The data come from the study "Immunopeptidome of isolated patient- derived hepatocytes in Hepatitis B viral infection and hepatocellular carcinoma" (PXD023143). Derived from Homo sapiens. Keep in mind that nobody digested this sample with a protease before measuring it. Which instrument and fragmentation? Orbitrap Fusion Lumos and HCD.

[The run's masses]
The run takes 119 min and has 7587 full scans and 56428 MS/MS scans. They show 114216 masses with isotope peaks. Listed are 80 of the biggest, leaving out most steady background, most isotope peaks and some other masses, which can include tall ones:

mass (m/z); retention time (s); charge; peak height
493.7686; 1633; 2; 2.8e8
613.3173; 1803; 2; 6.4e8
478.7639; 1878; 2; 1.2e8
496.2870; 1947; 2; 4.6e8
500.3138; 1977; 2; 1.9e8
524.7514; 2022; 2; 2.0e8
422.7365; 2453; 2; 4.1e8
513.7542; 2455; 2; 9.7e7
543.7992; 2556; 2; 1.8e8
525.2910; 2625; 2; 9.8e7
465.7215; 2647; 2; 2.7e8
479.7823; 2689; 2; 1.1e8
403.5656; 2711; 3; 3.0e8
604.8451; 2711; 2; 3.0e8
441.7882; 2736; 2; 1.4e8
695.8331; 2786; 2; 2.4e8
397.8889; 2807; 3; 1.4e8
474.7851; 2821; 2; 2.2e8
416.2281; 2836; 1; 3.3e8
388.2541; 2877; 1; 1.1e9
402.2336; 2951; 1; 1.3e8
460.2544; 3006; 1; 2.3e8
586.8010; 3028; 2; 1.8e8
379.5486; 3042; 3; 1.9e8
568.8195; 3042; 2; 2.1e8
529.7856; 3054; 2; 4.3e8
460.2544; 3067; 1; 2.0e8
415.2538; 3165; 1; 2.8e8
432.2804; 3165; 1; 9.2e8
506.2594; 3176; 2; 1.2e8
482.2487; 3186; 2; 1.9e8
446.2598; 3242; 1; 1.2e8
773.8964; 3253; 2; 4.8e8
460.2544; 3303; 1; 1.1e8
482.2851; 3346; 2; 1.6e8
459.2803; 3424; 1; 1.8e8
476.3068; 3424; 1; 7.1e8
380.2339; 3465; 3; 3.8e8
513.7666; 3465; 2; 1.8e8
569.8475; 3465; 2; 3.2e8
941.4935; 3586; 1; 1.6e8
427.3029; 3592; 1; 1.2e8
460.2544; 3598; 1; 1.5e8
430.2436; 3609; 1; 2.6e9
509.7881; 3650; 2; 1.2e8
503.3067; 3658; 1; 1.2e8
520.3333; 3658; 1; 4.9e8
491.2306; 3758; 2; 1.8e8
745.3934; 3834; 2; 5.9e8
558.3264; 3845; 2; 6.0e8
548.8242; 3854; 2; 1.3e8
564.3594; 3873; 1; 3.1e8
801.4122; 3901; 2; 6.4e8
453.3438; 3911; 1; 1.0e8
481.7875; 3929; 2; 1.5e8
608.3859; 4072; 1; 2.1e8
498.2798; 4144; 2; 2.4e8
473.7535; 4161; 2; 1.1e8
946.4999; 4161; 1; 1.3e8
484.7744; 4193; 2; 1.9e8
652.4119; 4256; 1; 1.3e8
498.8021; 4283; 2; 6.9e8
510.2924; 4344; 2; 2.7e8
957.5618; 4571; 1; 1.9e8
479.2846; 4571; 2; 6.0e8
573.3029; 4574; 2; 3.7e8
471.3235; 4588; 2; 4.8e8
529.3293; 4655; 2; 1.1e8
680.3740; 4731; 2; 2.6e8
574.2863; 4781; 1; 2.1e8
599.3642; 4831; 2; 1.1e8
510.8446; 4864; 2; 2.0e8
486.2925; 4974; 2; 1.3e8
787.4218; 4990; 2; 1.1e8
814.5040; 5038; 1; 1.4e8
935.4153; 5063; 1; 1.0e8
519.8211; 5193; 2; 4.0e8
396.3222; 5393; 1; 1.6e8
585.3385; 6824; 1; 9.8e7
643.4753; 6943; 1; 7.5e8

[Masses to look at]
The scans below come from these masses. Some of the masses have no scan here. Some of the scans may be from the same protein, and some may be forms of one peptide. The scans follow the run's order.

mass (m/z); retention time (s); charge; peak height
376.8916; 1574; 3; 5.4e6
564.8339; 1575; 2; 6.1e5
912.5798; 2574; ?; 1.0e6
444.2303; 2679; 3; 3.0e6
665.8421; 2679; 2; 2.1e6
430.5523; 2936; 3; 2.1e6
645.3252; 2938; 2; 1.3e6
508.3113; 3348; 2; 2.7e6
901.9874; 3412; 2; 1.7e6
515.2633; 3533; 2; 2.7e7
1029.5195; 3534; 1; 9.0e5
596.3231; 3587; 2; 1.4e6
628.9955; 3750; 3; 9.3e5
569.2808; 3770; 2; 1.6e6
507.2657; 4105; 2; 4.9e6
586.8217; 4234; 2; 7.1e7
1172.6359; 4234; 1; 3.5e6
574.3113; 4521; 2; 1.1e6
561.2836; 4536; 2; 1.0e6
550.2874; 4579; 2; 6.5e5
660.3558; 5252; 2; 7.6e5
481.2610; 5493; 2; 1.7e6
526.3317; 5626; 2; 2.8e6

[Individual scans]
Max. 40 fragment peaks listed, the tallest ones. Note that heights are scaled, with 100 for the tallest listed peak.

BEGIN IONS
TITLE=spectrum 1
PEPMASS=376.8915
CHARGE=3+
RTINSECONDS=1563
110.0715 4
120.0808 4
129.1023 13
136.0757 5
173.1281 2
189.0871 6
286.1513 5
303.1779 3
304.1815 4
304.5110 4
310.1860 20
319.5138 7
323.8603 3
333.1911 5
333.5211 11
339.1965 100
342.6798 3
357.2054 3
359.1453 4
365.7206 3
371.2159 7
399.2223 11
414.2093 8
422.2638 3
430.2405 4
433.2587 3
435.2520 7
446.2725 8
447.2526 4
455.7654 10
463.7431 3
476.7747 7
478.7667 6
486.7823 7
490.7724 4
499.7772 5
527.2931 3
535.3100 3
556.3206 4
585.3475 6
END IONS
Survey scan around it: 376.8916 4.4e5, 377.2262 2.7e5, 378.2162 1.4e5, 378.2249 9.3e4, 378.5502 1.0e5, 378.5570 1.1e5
First choice: REQLRARSL, probability 99%
Source protein: MIF4G domain-containing protein (MIF4GD, A9UHW6)
Assigned peaks:
m/z 455.7654: b7 2+
m/z 414.2093: b3
m/z 446.2725: y4
m/z 371.2159: parent-NH3 3+
m/z 486.7823: y8 2+
m/z 585.3475: y5-NH3
m/z 286.1513: b2
m/z 447.2526: b7-NH3 2+
m/z 490.7724: b8-NH3 2+
m/z 422.2638: y7 2+
m/z 527.2931: b4

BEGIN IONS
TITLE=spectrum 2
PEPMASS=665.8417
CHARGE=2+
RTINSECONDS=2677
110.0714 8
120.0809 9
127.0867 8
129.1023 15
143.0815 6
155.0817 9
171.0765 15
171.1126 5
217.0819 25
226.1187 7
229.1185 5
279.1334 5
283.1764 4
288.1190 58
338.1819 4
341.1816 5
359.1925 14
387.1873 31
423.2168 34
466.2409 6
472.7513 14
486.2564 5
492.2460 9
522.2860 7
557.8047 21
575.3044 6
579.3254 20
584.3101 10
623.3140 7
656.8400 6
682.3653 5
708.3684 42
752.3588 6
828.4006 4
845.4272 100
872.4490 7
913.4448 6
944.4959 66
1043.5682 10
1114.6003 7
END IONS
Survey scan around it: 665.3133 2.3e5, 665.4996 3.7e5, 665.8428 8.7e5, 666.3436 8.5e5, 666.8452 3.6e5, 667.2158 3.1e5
First choice: TDAVVHEIQRY, probability 99%
Source protein: Cytochrome P450 2C8 (CYP2C8, P10632) (or a close relative)
Assigned peaks:
m/z 845.4272: y6
m/z 944.4959: y7
m/z 288.1190: b3
m/z 708.3684: y5
m/z 423.2168: y6 2+
m/z 387.1873: b4
m/z 217.0819: b2
m/z 557.8047: y9 2+
m/z 579.3254: y4
m/z 472.7513: y7 2+
m/z 359.1925: a4
m/z 1043.5682: y8
m/z 110.0714: imm. H
m/z 522.2860: y8 2+
m/z 1114.6003: y9
m/z 623.3140: b6
m/z 466.2409: y3
m/z 752.3588: b7
m/z 575.3044: b10 2+
m/z 656.8400: parent-H2O 2+
m/z 171.1126: int(AV)
m/z 486.2564: b5
m/z 338.1819: y2
m/z 828.4006: y6-NH3

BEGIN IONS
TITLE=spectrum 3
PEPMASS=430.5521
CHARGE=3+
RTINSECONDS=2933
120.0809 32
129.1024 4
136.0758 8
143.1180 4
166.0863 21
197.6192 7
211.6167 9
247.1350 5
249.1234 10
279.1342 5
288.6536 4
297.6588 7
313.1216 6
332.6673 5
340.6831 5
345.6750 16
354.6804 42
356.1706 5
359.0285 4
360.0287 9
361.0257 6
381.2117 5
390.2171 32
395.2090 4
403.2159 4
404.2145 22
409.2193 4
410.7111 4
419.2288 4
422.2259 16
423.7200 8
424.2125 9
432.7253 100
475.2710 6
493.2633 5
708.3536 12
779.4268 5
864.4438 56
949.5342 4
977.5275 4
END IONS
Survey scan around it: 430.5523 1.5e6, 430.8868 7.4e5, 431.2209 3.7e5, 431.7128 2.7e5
First choice: RQHATNVGIM[Oxidation]F, probability 99%
Source protein: Fumarylacetoacetase (FAH, P16930)
Assigned peaks:
m/z 432.7253: b8 2+
m/z 864.4438: b8
m/z 354.6804: b6 2+
m/z 120.0809: imm. F
m/z 404.2145: b7 2+
m/z 166.0863: y1
m/z 422.2259: b3
m/z 345.6750: b6-H2O 2+
m/z 708.3536: b6
m/z 249.1234: y2-CH4SO
m/z 211.6167: b3 2+
m/z 424.2125: b8-NH3 2+
m/z 423.7200: b8-H2O 2+
m/z 297.6588: b5 2+
m/z 313.1216: y2
m/z 493.2633: b4
m/z 247.1350: b4 2+
m/z 395.2090: b7-H2O 2+
m/z 419.2288: y4-CH4SO
m/z 977.5275: b9
m/z 288.6536: b5-H2O 2+
m/z 409.2193: parent-CH4SO 3+
m/z 949.5342: a9

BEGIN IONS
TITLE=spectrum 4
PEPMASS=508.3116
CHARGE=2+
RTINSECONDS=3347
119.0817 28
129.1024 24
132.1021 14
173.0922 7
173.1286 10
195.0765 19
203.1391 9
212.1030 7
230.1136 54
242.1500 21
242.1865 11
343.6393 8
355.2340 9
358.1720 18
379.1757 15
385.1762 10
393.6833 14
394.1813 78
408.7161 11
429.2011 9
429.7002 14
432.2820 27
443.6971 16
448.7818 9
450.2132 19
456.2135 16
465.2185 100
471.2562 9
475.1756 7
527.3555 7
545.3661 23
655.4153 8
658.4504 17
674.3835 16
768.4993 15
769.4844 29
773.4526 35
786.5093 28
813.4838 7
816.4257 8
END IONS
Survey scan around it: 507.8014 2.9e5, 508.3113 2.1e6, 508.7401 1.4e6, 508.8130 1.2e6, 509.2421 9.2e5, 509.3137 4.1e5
First choice: TQQLLKTAL, probability 99%
Source protein: MIF4G domain-containing protein (MIF4GD, A9UHW6)
Assigned peaks:
m/z 230.1136: b2
m/z 769.4844: y7-NH3
m/z 786.5093: y7
m/z 432.2820: y4
m/z 545.3661: y5
m/z 358.1720: b3
m/z 658.4504: y6
m/z 768.4993: y7-H2O
m/z 132.1021: y1
m/z 203.1391: y2
m/z 355.2340: int(QLL)
m/z 471.2562: b4
m/z 448.7818: y8-H2O 2+
m/z 527.3555: y5-H2O
m/z 813.4838: b7
m/z 212.1030: b2-H2O

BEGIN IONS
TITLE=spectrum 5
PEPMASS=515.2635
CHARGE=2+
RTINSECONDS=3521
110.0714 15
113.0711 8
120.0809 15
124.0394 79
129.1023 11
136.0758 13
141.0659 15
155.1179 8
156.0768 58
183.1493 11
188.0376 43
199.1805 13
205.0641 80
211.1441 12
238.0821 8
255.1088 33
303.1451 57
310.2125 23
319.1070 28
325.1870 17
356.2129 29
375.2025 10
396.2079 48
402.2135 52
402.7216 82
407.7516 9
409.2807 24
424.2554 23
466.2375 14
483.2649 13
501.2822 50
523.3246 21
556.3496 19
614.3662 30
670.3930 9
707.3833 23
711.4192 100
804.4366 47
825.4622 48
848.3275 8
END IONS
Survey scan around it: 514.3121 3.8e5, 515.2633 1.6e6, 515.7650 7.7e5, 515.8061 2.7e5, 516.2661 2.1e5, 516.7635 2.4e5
First choice: GM[Oxidation]NPIVVFH, probability 99%
Source protein: Cytochrome P450 2C8 (CYP2C8, P10632)
Assigned peaks:
m/z 711.4192: y6
m/z 205.0641: b2
m/z 156.0768: y1
m/z 303.1451: y2
m/z 402.2135: y3
m/z 501.2822: y4
m/z 825.4622: y7
m/z 255.1088: b3-CH4SO
m/z 614.3662: y5
m/z 356.2129: y6 2+
m/z 319.1070: b3
m/z 409.2807: int(PIVV)
m/z 310.2125: int(PIV)
m/z 424.2554: int(NPIV)
m/z 556.3496: int(PIVVF)
m/z 325.1870: int(NPI)
m/z 110.0714: imm. H
m/z 141.0659: b2-CH4SO
m/z 120.0809: imm. F
m/z 483.2649: parent-CH4SO 2+
m/z 211.1441: int(PI)
m/z 183.1493: int(PI-CO)

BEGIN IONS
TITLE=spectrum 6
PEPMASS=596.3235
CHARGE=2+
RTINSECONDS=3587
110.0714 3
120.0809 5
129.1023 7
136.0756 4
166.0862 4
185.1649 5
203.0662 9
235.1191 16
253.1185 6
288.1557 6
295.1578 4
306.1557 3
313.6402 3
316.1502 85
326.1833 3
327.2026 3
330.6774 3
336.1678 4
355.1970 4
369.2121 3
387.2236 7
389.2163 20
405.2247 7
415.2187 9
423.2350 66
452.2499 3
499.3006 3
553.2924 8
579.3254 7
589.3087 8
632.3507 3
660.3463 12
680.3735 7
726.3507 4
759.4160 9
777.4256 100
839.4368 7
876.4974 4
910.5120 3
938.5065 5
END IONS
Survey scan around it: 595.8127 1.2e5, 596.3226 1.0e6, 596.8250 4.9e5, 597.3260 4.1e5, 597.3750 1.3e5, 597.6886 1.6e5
First choice: SDLVPTGVPHAV, probability 99%
Source protein: Cytochrome P450 2C8 (CYP2C8, P10632)
Assigned peaks:
m/z 777.4256: y8
m/z 316.1502: b3
m/z 423.2350: y4
m/z 389.2163: y8 2+
m/z 235.1191: int(PH)
m/z 203.0662: b2
m/z 415.2187: b4
m/z 759.4160: y8-H2O
m/z 589.3087: int(PTGVPH)
m/z 579.3254: y6
m/z 680.3735: y7
m/z 387.2236: a4
m/z 405.2247: y4-H2O
m/z 288.1557: a3
m/z 355.1970: int(VPTG)
m/z 876.4974: y9
m/z 306.1557: int(PHA)
m/z 326.1833: y3
m/z 452.2499: int(PTGVP)
m/z 110.0714: imm. H

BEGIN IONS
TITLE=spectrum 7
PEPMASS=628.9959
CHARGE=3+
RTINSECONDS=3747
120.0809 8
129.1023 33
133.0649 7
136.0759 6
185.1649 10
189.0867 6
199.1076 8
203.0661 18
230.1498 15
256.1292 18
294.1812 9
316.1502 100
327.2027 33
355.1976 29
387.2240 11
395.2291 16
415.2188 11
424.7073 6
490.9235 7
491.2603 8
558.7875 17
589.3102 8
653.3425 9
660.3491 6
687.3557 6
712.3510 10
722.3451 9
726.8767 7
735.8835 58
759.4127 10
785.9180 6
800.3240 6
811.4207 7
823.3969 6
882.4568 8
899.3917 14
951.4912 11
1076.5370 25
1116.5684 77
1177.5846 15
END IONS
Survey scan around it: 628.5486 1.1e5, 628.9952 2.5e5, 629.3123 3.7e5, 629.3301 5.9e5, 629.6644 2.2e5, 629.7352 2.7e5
Relative to scan 6, the neutral mass is about 693.33 Da heavier. Shared peaks include scan 6's b2, b3 and b4. Moved by the same mass, divided by the ion's charge: scan 6's y4 to 1116.5684 (y10 here), y8 2+ to 735.8835 (y14 2+ here).
First choice: SDLVPTGVPHAVTTDTKF, probability 99%
Source protein: Cytochrome P450 2C8 (CYP2C8, P10632)
Assigned peaks:
m/z 316.1502: b3
m/z 1116.5684: y10
m/z 735.8835: y14 2+
m/z 355.1976: int(VPTG)
m/z 256.1292: int(PTG)
m/z 203.0661: b2
m/z 558.7875: y10 2+
m/z 395.2291: y3
m/z 230.1498: int(TK)
m/z 415.2188: b4
m/z 387.2240: a4
m/z 712.3510: y6
m/z 294.1812: y2
m/z 120.0809: imm. F
m/z 882.4568: y8
m/z 589.3102: int(PTGVPH)
m/z 199.1076: int(PT)
m/z 726.8767: y14-H2O 2+
m/z 811.4207: y7
m/z 687.3557: y13 2+

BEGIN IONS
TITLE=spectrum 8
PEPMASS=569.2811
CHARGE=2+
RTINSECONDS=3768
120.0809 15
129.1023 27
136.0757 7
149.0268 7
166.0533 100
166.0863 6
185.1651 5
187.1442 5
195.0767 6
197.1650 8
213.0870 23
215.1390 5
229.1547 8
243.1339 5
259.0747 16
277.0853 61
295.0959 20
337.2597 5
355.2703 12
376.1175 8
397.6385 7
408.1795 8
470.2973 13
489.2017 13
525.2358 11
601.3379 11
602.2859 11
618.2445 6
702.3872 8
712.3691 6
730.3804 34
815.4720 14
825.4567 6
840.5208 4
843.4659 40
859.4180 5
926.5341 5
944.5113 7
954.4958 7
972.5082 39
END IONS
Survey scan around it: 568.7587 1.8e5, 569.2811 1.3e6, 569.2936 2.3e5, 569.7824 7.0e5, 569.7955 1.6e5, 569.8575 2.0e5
First choice: KLLDMELEM[Oxidation], probability 99%
Source protein: Fumarylacetoacetase (FAH, P16930)
Assigned peaks:
m/z 166.0533: y1
m/z 277.0853: y2-H2O
m/z 843.4659: b7
m/z 972.5082: b8
m/z 730.3804: b6
m/z 295.0959: y2
m/z 815.4720: a7
m/z 489.2017: int(LDME)
m/z 470.2973: b4
m/z 355.2703: b3
m/z 601.3379: b5
m/z 408.1795: y3
m/z 376.1175: int(DME)
m/z 702.3872: a6
m/z 944.5113: a8
m/z 954.4958: b8-H2O
m/z 712.3691: b6-H2O
m/z 825.4567: b7-H2O
m/z 243.1339: int(EL)
m/z 337.2597: b3-H2O
m/z 215.1390: int(EL-CO)

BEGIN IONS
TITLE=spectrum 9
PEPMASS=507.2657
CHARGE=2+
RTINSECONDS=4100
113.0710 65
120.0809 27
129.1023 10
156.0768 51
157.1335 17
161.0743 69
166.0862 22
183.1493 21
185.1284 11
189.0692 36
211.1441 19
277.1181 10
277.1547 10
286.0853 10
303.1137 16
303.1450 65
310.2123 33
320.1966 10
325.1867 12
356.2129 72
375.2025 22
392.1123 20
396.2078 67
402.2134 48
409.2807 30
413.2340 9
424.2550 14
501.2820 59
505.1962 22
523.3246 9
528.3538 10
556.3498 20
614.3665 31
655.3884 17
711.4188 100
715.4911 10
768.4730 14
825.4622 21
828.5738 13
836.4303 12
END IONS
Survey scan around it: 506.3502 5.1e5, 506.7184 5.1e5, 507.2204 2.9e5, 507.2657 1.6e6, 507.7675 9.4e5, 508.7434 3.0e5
Relative to scan 5, this peptide measures about 16.00 Da lighter. The peaks in common include that scan's y1, y2, y3, y4, y5, y6, y6 2+ and y7. Moved by the same mass: that scan's b2 to 189.0692, b3 to 303.1137.
First choice: GMNPIVVFH, probability 99%
Source protein: Cytochrome P450 2C8 (CYP2C8, P10632)
Assigned peaks:
m/z 711.4188: y6
m/z 356.2129: y6 2+
m/z 161.0743: a2
m/z 303.1450: y2
m/z 501.2820: y4
m/z 156.0768: y1
m/z 402.2134: y3
m/z 189.0692: b2
m/z 310.2123: int(PIV)
m/z 614.3665: y5
m/z 409.2807: int(PIVV)
m/z 120.0809: imm. F
m/z 183.1493: int(PI-CO)
m/z 825.4622: y7
m/z 556.3498: int(PIVVF)
m/z 211.1441: int(PI)
m/z 303.1137: b3
m/z 424.2550: int(NPIV)
m/z 325.1867: int(NPI)
m/z 286.0853: b3-NH3
m/z 413.2340: y7 2+

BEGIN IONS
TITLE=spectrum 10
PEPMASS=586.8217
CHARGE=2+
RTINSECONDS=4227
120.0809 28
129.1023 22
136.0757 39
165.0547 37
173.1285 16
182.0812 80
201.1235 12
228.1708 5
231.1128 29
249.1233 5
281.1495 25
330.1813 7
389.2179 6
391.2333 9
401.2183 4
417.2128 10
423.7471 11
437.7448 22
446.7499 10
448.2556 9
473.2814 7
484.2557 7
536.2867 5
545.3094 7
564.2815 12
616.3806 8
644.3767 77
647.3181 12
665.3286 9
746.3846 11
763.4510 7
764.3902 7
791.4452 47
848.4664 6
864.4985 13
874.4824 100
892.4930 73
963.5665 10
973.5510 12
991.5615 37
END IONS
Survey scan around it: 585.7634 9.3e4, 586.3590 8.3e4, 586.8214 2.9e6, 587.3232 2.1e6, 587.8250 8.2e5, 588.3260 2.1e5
First choice: KVYGPVFTVY, probability 99%
Source protein: Cytochrome P450 2C8 (CYP2C8, P10632) (or a close relative)
Assigned peaks:
m/z 874.4824: b8-H2O
m/z 182.0812: y1
m/z 644.3767: b6
m/z 892.4930: b8
m/z 791.4452: b7
m/z 136.0757: imm. Y
m/z 991.5615: b9
m/z 231.1128: int(FT-H2O)
m/z 120.0809: imm. F
m/z 281.1495: y2
m/z 437.7448: b8-H2O 2+
m/z 173.1285: int(TV-CO)
m/z 864.4985: a8
m/z 973.5510: b9-H2O
m/z 201.1235: int(TV)
m/z 417.2128: int(VYGP)
m/z 963.5665: a9
m/z 446.7499: b8 2+
m/z 391.2333: b3
m/z 448.2556: b4
m/z 616.3806: a6
m/z 545.3094: b5
m/z 763.4510: a7
m/z 228.1708: b2
m/z 249.1233: int(FT)
m/z 401.2183: int(GPVF)

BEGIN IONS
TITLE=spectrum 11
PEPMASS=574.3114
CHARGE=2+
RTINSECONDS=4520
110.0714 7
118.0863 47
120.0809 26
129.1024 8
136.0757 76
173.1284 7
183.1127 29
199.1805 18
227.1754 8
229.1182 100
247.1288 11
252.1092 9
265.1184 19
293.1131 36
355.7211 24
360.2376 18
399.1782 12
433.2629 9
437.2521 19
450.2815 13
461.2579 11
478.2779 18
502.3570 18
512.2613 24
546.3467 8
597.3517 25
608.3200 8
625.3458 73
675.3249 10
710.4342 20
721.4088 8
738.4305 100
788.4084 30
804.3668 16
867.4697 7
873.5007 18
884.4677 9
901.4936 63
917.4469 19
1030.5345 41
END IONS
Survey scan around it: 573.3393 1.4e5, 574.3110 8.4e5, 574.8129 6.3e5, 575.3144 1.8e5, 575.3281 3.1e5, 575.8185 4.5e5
First choice: LLNHFLYEV, probability 99%
Source protein: Afamin (AFM, P43652)
Assigned peaks:
m/z 738.4305: b6
m/z 229.1182: y2-H2O
m/z 136.0757: imm. Y
m/z 625.3458: b5
m/z 901.4936: b7
m/z 118.0863: y1
m/z 1030.5345: b8
m/z 293.1131: int(YE)
m/z 120.0809: imm. F
m/z 597.3517: a5
m/z 512.2613: int(LNHF)
m/z 710.4342: a6
m/z 265.1184: int(YE-CO)
m/z 199.1805: a2
m/z 478.2779: b4
m/z 873.5007: a7
m/z 450.2815: a4
m/z 399.1782: int(NHF)
m/z 247.1288: y2
m/z 252.1092: int(NH)
m/z 884.4677: b7-NH3
m/z 608.3200: b5-NH3
m/z 721.4088: b6-NH3
m/z 227.1754: b2
m/z 110.0714: imm. H

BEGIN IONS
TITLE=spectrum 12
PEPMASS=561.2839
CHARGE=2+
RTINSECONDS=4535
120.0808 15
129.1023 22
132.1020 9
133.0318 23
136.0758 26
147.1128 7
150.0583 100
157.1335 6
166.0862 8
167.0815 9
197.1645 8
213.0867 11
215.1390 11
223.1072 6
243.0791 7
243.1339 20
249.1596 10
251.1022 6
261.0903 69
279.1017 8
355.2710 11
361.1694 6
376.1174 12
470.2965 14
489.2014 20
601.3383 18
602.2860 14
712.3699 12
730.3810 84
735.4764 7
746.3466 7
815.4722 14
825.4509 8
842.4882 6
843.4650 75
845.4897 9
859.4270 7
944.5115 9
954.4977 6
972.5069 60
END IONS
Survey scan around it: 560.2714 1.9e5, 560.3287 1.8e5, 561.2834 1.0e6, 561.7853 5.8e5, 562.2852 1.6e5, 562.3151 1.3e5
Compared with scan 8, this peptide measures about 15.99 Da lighter. The peaks in common include scan 8's b3, b4, b5, b6, b7 and b8. Moved by the same mass: that scan's y1 to 150.0583, y2 to 279.1017.
First choice: KLLDMELEM, probability 99%
Source protein: Fumarylacetoacetase (FAH, P16930)
Assigned peaks:
m/z 150.0583: y1
m/z 730.3810: b6
m/z 843.4650: b7
m/z 261.0903: y2-H2O
m/z 972.5069: b8
m/z 243.1339: int(EL)
m/z 489.2014: int(LDME)
m/z 601.3383: b5
m/z 470.2965: b4
m/z 815.4722: a7
m/z 712.3699: b6-H2O
m/z 376.1174: int(DME)
m/z 355.2710: b3
m/z 215.1390: int(EL-CO)
m/z 944.5115: a8
m/z 279.1017: y2
m/z 825.4509: b7-H2O
m/z 954.4977: b8-H2O

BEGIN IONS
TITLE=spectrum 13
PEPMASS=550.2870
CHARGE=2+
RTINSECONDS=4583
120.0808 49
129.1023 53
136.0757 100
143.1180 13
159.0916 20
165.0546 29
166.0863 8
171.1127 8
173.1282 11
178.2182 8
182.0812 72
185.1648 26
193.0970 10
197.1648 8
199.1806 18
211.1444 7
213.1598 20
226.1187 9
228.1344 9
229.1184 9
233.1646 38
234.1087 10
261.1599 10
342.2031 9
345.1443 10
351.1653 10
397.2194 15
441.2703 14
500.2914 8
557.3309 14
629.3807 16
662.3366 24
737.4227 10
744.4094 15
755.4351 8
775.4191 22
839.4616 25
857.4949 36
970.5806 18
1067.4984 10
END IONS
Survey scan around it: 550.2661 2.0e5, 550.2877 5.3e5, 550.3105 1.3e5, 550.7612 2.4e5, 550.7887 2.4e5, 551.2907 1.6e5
First choice: VLIDVGTGYY, probability 90%
Source protein: Prefoldin subunit 5 (PFDN5, Q99471)
Assigned peaks:
m/z 136.0757: imm. Y
m/z 182.0812: y1
m/z 185.1648: a2
m/z 213.1598: b2
m/z 441.2703: b4
m/z 345.1443: y2
m/z 737.4227: b8-H2O
m/z 342.2031: int(LID)
m/z 755.4351: b8

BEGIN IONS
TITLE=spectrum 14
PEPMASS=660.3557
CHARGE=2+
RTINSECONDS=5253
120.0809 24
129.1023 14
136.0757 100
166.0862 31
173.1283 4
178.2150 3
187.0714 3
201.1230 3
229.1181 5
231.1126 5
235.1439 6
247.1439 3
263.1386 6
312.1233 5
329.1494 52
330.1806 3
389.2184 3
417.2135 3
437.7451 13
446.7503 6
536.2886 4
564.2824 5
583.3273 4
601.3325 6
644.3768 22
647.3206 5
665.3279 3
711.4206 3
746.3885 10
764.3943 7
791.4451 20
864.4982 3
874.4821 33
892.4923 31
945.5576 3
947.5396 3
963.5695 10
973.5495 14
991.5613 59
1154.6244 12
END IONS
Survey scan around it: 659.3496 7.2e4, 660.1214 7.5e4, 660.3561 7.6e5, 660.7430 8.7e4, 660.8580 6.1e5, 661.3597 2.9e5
Against scan 10, this peptide measures about 147.07 Da heavier. Recurring here: that scan's b6, b7, b8, b8 2+ and b9. Moved by the same mass: that scan's y1 to 329.1494 (y2 here).
First choice: KVYGPVFTVYF, probability 99%
Source protein: Cytochrome P450 2C8 (CYP2C8, P10632) (or a close relative)
Assigned peaks:
m/z 136.0757: imm. Y
m/z 991.5613: b9
m/z 329.1494: y2
m/z 874.4821: b8-H2O
m/z 166.0862: y1
m/z 892.4923: b8
m/z 120.0809: imm. F
m/z 644.3768: b6
m/z 791.4451: b7
m/z 973.5495: b9-H2O
m/z 437.7451: b8-H2O 2+
m/z 1154.6244: b10
m/z 963.5695: a9
m/z 446.7503: b8 2+
m/z 235.1439: int(VY-CO)
m/z 263.1386: int(VY)
m/z 173.1283: int(TV-CO)
m/z 417.2135: int(VYGP)
m/z 247.1439: int(VF)
m/z 864.4982: a8
m/z 201.1230: int(TV)

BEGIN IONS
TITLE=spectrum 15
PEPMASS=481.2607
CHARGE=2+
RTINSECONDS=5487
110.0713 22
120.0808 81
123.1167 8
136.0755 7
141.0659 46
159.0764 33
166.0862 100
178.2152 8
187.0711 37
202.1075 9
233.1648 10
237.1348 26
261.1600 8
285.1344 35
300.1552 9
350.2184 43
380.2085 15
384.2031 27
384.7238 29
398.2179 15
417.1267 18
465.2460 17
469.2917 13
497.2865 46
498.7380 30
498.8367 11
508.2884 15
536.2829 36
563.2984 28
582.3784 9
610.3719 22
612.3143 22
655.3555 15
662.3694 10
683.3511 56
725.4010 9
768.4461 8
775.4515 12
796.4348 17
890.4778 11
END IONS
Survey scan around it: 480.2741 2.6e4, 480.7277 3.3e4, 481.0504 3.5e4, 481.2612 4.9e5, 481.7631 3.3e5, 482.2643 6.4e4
First choice: ADLVHFLF, probability 99%
Source protein: Epidermal growth factor receptor kinase substrate 8 (EPS8, Q12929)
Assigned peaks:
m/z 166.0862: y1
m/z 120.0808: imm. F
m/z 683.3511: b6
m/z 497.2865: int(LVHF)
m/z 350.2184: int(LVH)
m/z 187.0711: b2
m/z 536.2829: b5
m/z 285.1344: int(HF)
m/z 159.0764: a2
m/z 563.2984: y4
m/z 384.2031: int(VHF)
m/z 237.1348: int(VH)
m/z 110.0713: imm. H
m/z 465.2460: int(DLVH)
m/z 796.4348: b7
m/z 655.3555: a6
m/z 398.2179: int(HFL)
m/z 508.2884: a5
m/z 775.4515: y6
m/z 890.4778: y7
m/z 662.3694: y5
m/z 300.1552: b3
m/z 261.1600: y2-H2O

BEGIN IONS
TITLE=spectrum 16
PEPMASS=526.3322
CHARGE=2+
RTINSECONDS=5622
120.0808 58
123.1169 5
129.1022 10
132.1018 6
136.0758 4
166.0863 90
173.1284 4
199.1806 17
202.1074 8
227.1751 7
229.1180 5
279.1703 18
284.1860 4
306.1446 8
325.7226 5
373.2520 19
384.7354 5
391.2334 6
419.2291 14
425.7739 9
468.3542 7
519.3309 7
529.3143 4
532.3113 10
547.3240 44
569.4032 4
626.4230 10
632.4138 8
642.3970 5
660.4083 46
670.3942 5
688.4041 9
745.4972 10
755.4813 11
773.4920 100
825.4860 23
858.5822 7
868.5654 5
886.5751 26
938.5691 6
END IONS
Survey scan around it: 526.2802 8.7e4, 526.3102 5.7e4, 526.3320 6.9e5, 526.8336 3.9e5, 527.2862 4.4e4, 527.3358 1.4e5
First choice: LLKLTGFIF, probability 98%
Source protein: Afamin (AFM, P43652)
Assigned peaks:
m/z 773.4920: b7
m/z 166.0863: y1
m/z 120.0808: imm. F
m/z 886.5751: b8
m/z 825.4860: y7
m/z 279.1703: y2
m/z 199.1806: a2
m/z 419.2291: int(LTGF)
m/z 755.4813: b7-H2O
m/z 745.4972: a7
m/z 626.4230: b6
m/z 306.1446: int(TGF)
m/z 858.5822: a8
m/z 468.3542: b4
m/z 227.1751: b2
m/z 938.5691: y8
m/z 868.5654: b8-H2O
m/z 569.4032: b5

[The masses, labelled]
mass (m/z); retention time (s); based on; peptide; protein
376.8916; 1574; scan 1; REQLRARSL; MIF4GD
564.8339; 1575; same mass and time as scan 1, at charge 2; REQLRARSL; MIF4GD
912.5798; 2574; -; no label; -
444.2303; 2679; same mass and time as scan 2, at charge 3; TDAVVHEIQRY; CYP2C8 (or a close relative)
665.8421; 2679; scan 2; TDAVVHEIQRY; CYP2C8 (or a close relative)
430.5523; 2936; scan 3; RQHATNVGIM[Oxidation]F; FAH
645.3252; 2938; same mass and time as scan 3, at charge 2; RQHATNVGIM[Oxidation]F; FAH
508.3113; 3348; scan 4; TQQLLKTAL; MIF4GD
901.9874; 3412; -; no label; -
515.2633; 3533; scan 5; GM[Oxidation]NPIVVFH; CYP2C8
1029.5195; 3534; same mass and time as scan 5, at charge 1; GM[Oxidation]NPIVVFH; CYP2C8
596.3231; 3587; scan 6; SDLVPTGVPHAV; CYP2C8
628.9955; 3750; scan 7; SDLVPTGVPHAVTTDTKF; CYP2C8
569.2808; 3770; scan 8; KLLDMELEM[Oxidation]; FAH
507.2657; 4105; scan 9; GMNPIVVFH; CYP2C8
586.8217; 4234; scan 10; KVYGPVFTVY; CYP2C8 (or a close relative)
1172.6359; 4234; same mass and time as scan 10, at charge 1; KVYGPVFTVY; CYP2C8 (or a close relative)
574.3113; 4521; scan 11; LLNHFLYEV; AFM
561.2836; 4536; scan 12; KLLDMELEM; FAH
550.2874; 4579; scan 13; VLIDVGTGYY; PFDN5
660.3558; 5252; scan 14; KVYGPVFTVYF; CYP2C8 (or a close relative)
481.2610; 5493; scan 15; ADLVHFLF; EPS8
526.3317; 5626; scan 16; LLKLTGFIF; AFM

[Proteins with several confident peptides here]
- Scans 1 and 4: 2 peptides of MIF4G domain-containing protein (MIF4GD, A9UHW6). These scans cover residues 18-26 and 90-98 of its 222 residues.
- Scans 2, 5, 6, 7, 9, 10 and 14: 6 peptides of Cytochrome P450 2C8 (CYP2C8, P10632). These scans cover residues 59-78 and 348-376 of its 490 residues. 3 of the peptides could also come from a close relative.
- Scans 3, 8 and 12: 2 peptides of Fumarylacetoacetase (FAH, P16930). These scans cover residues 131-141 and 194-202 of its 419 residues.
- Scans 11 and 16: 2 peptides of Afamin (AFM, P43652). These scans cover residues 3-11 and 158-166 of its 599 residues.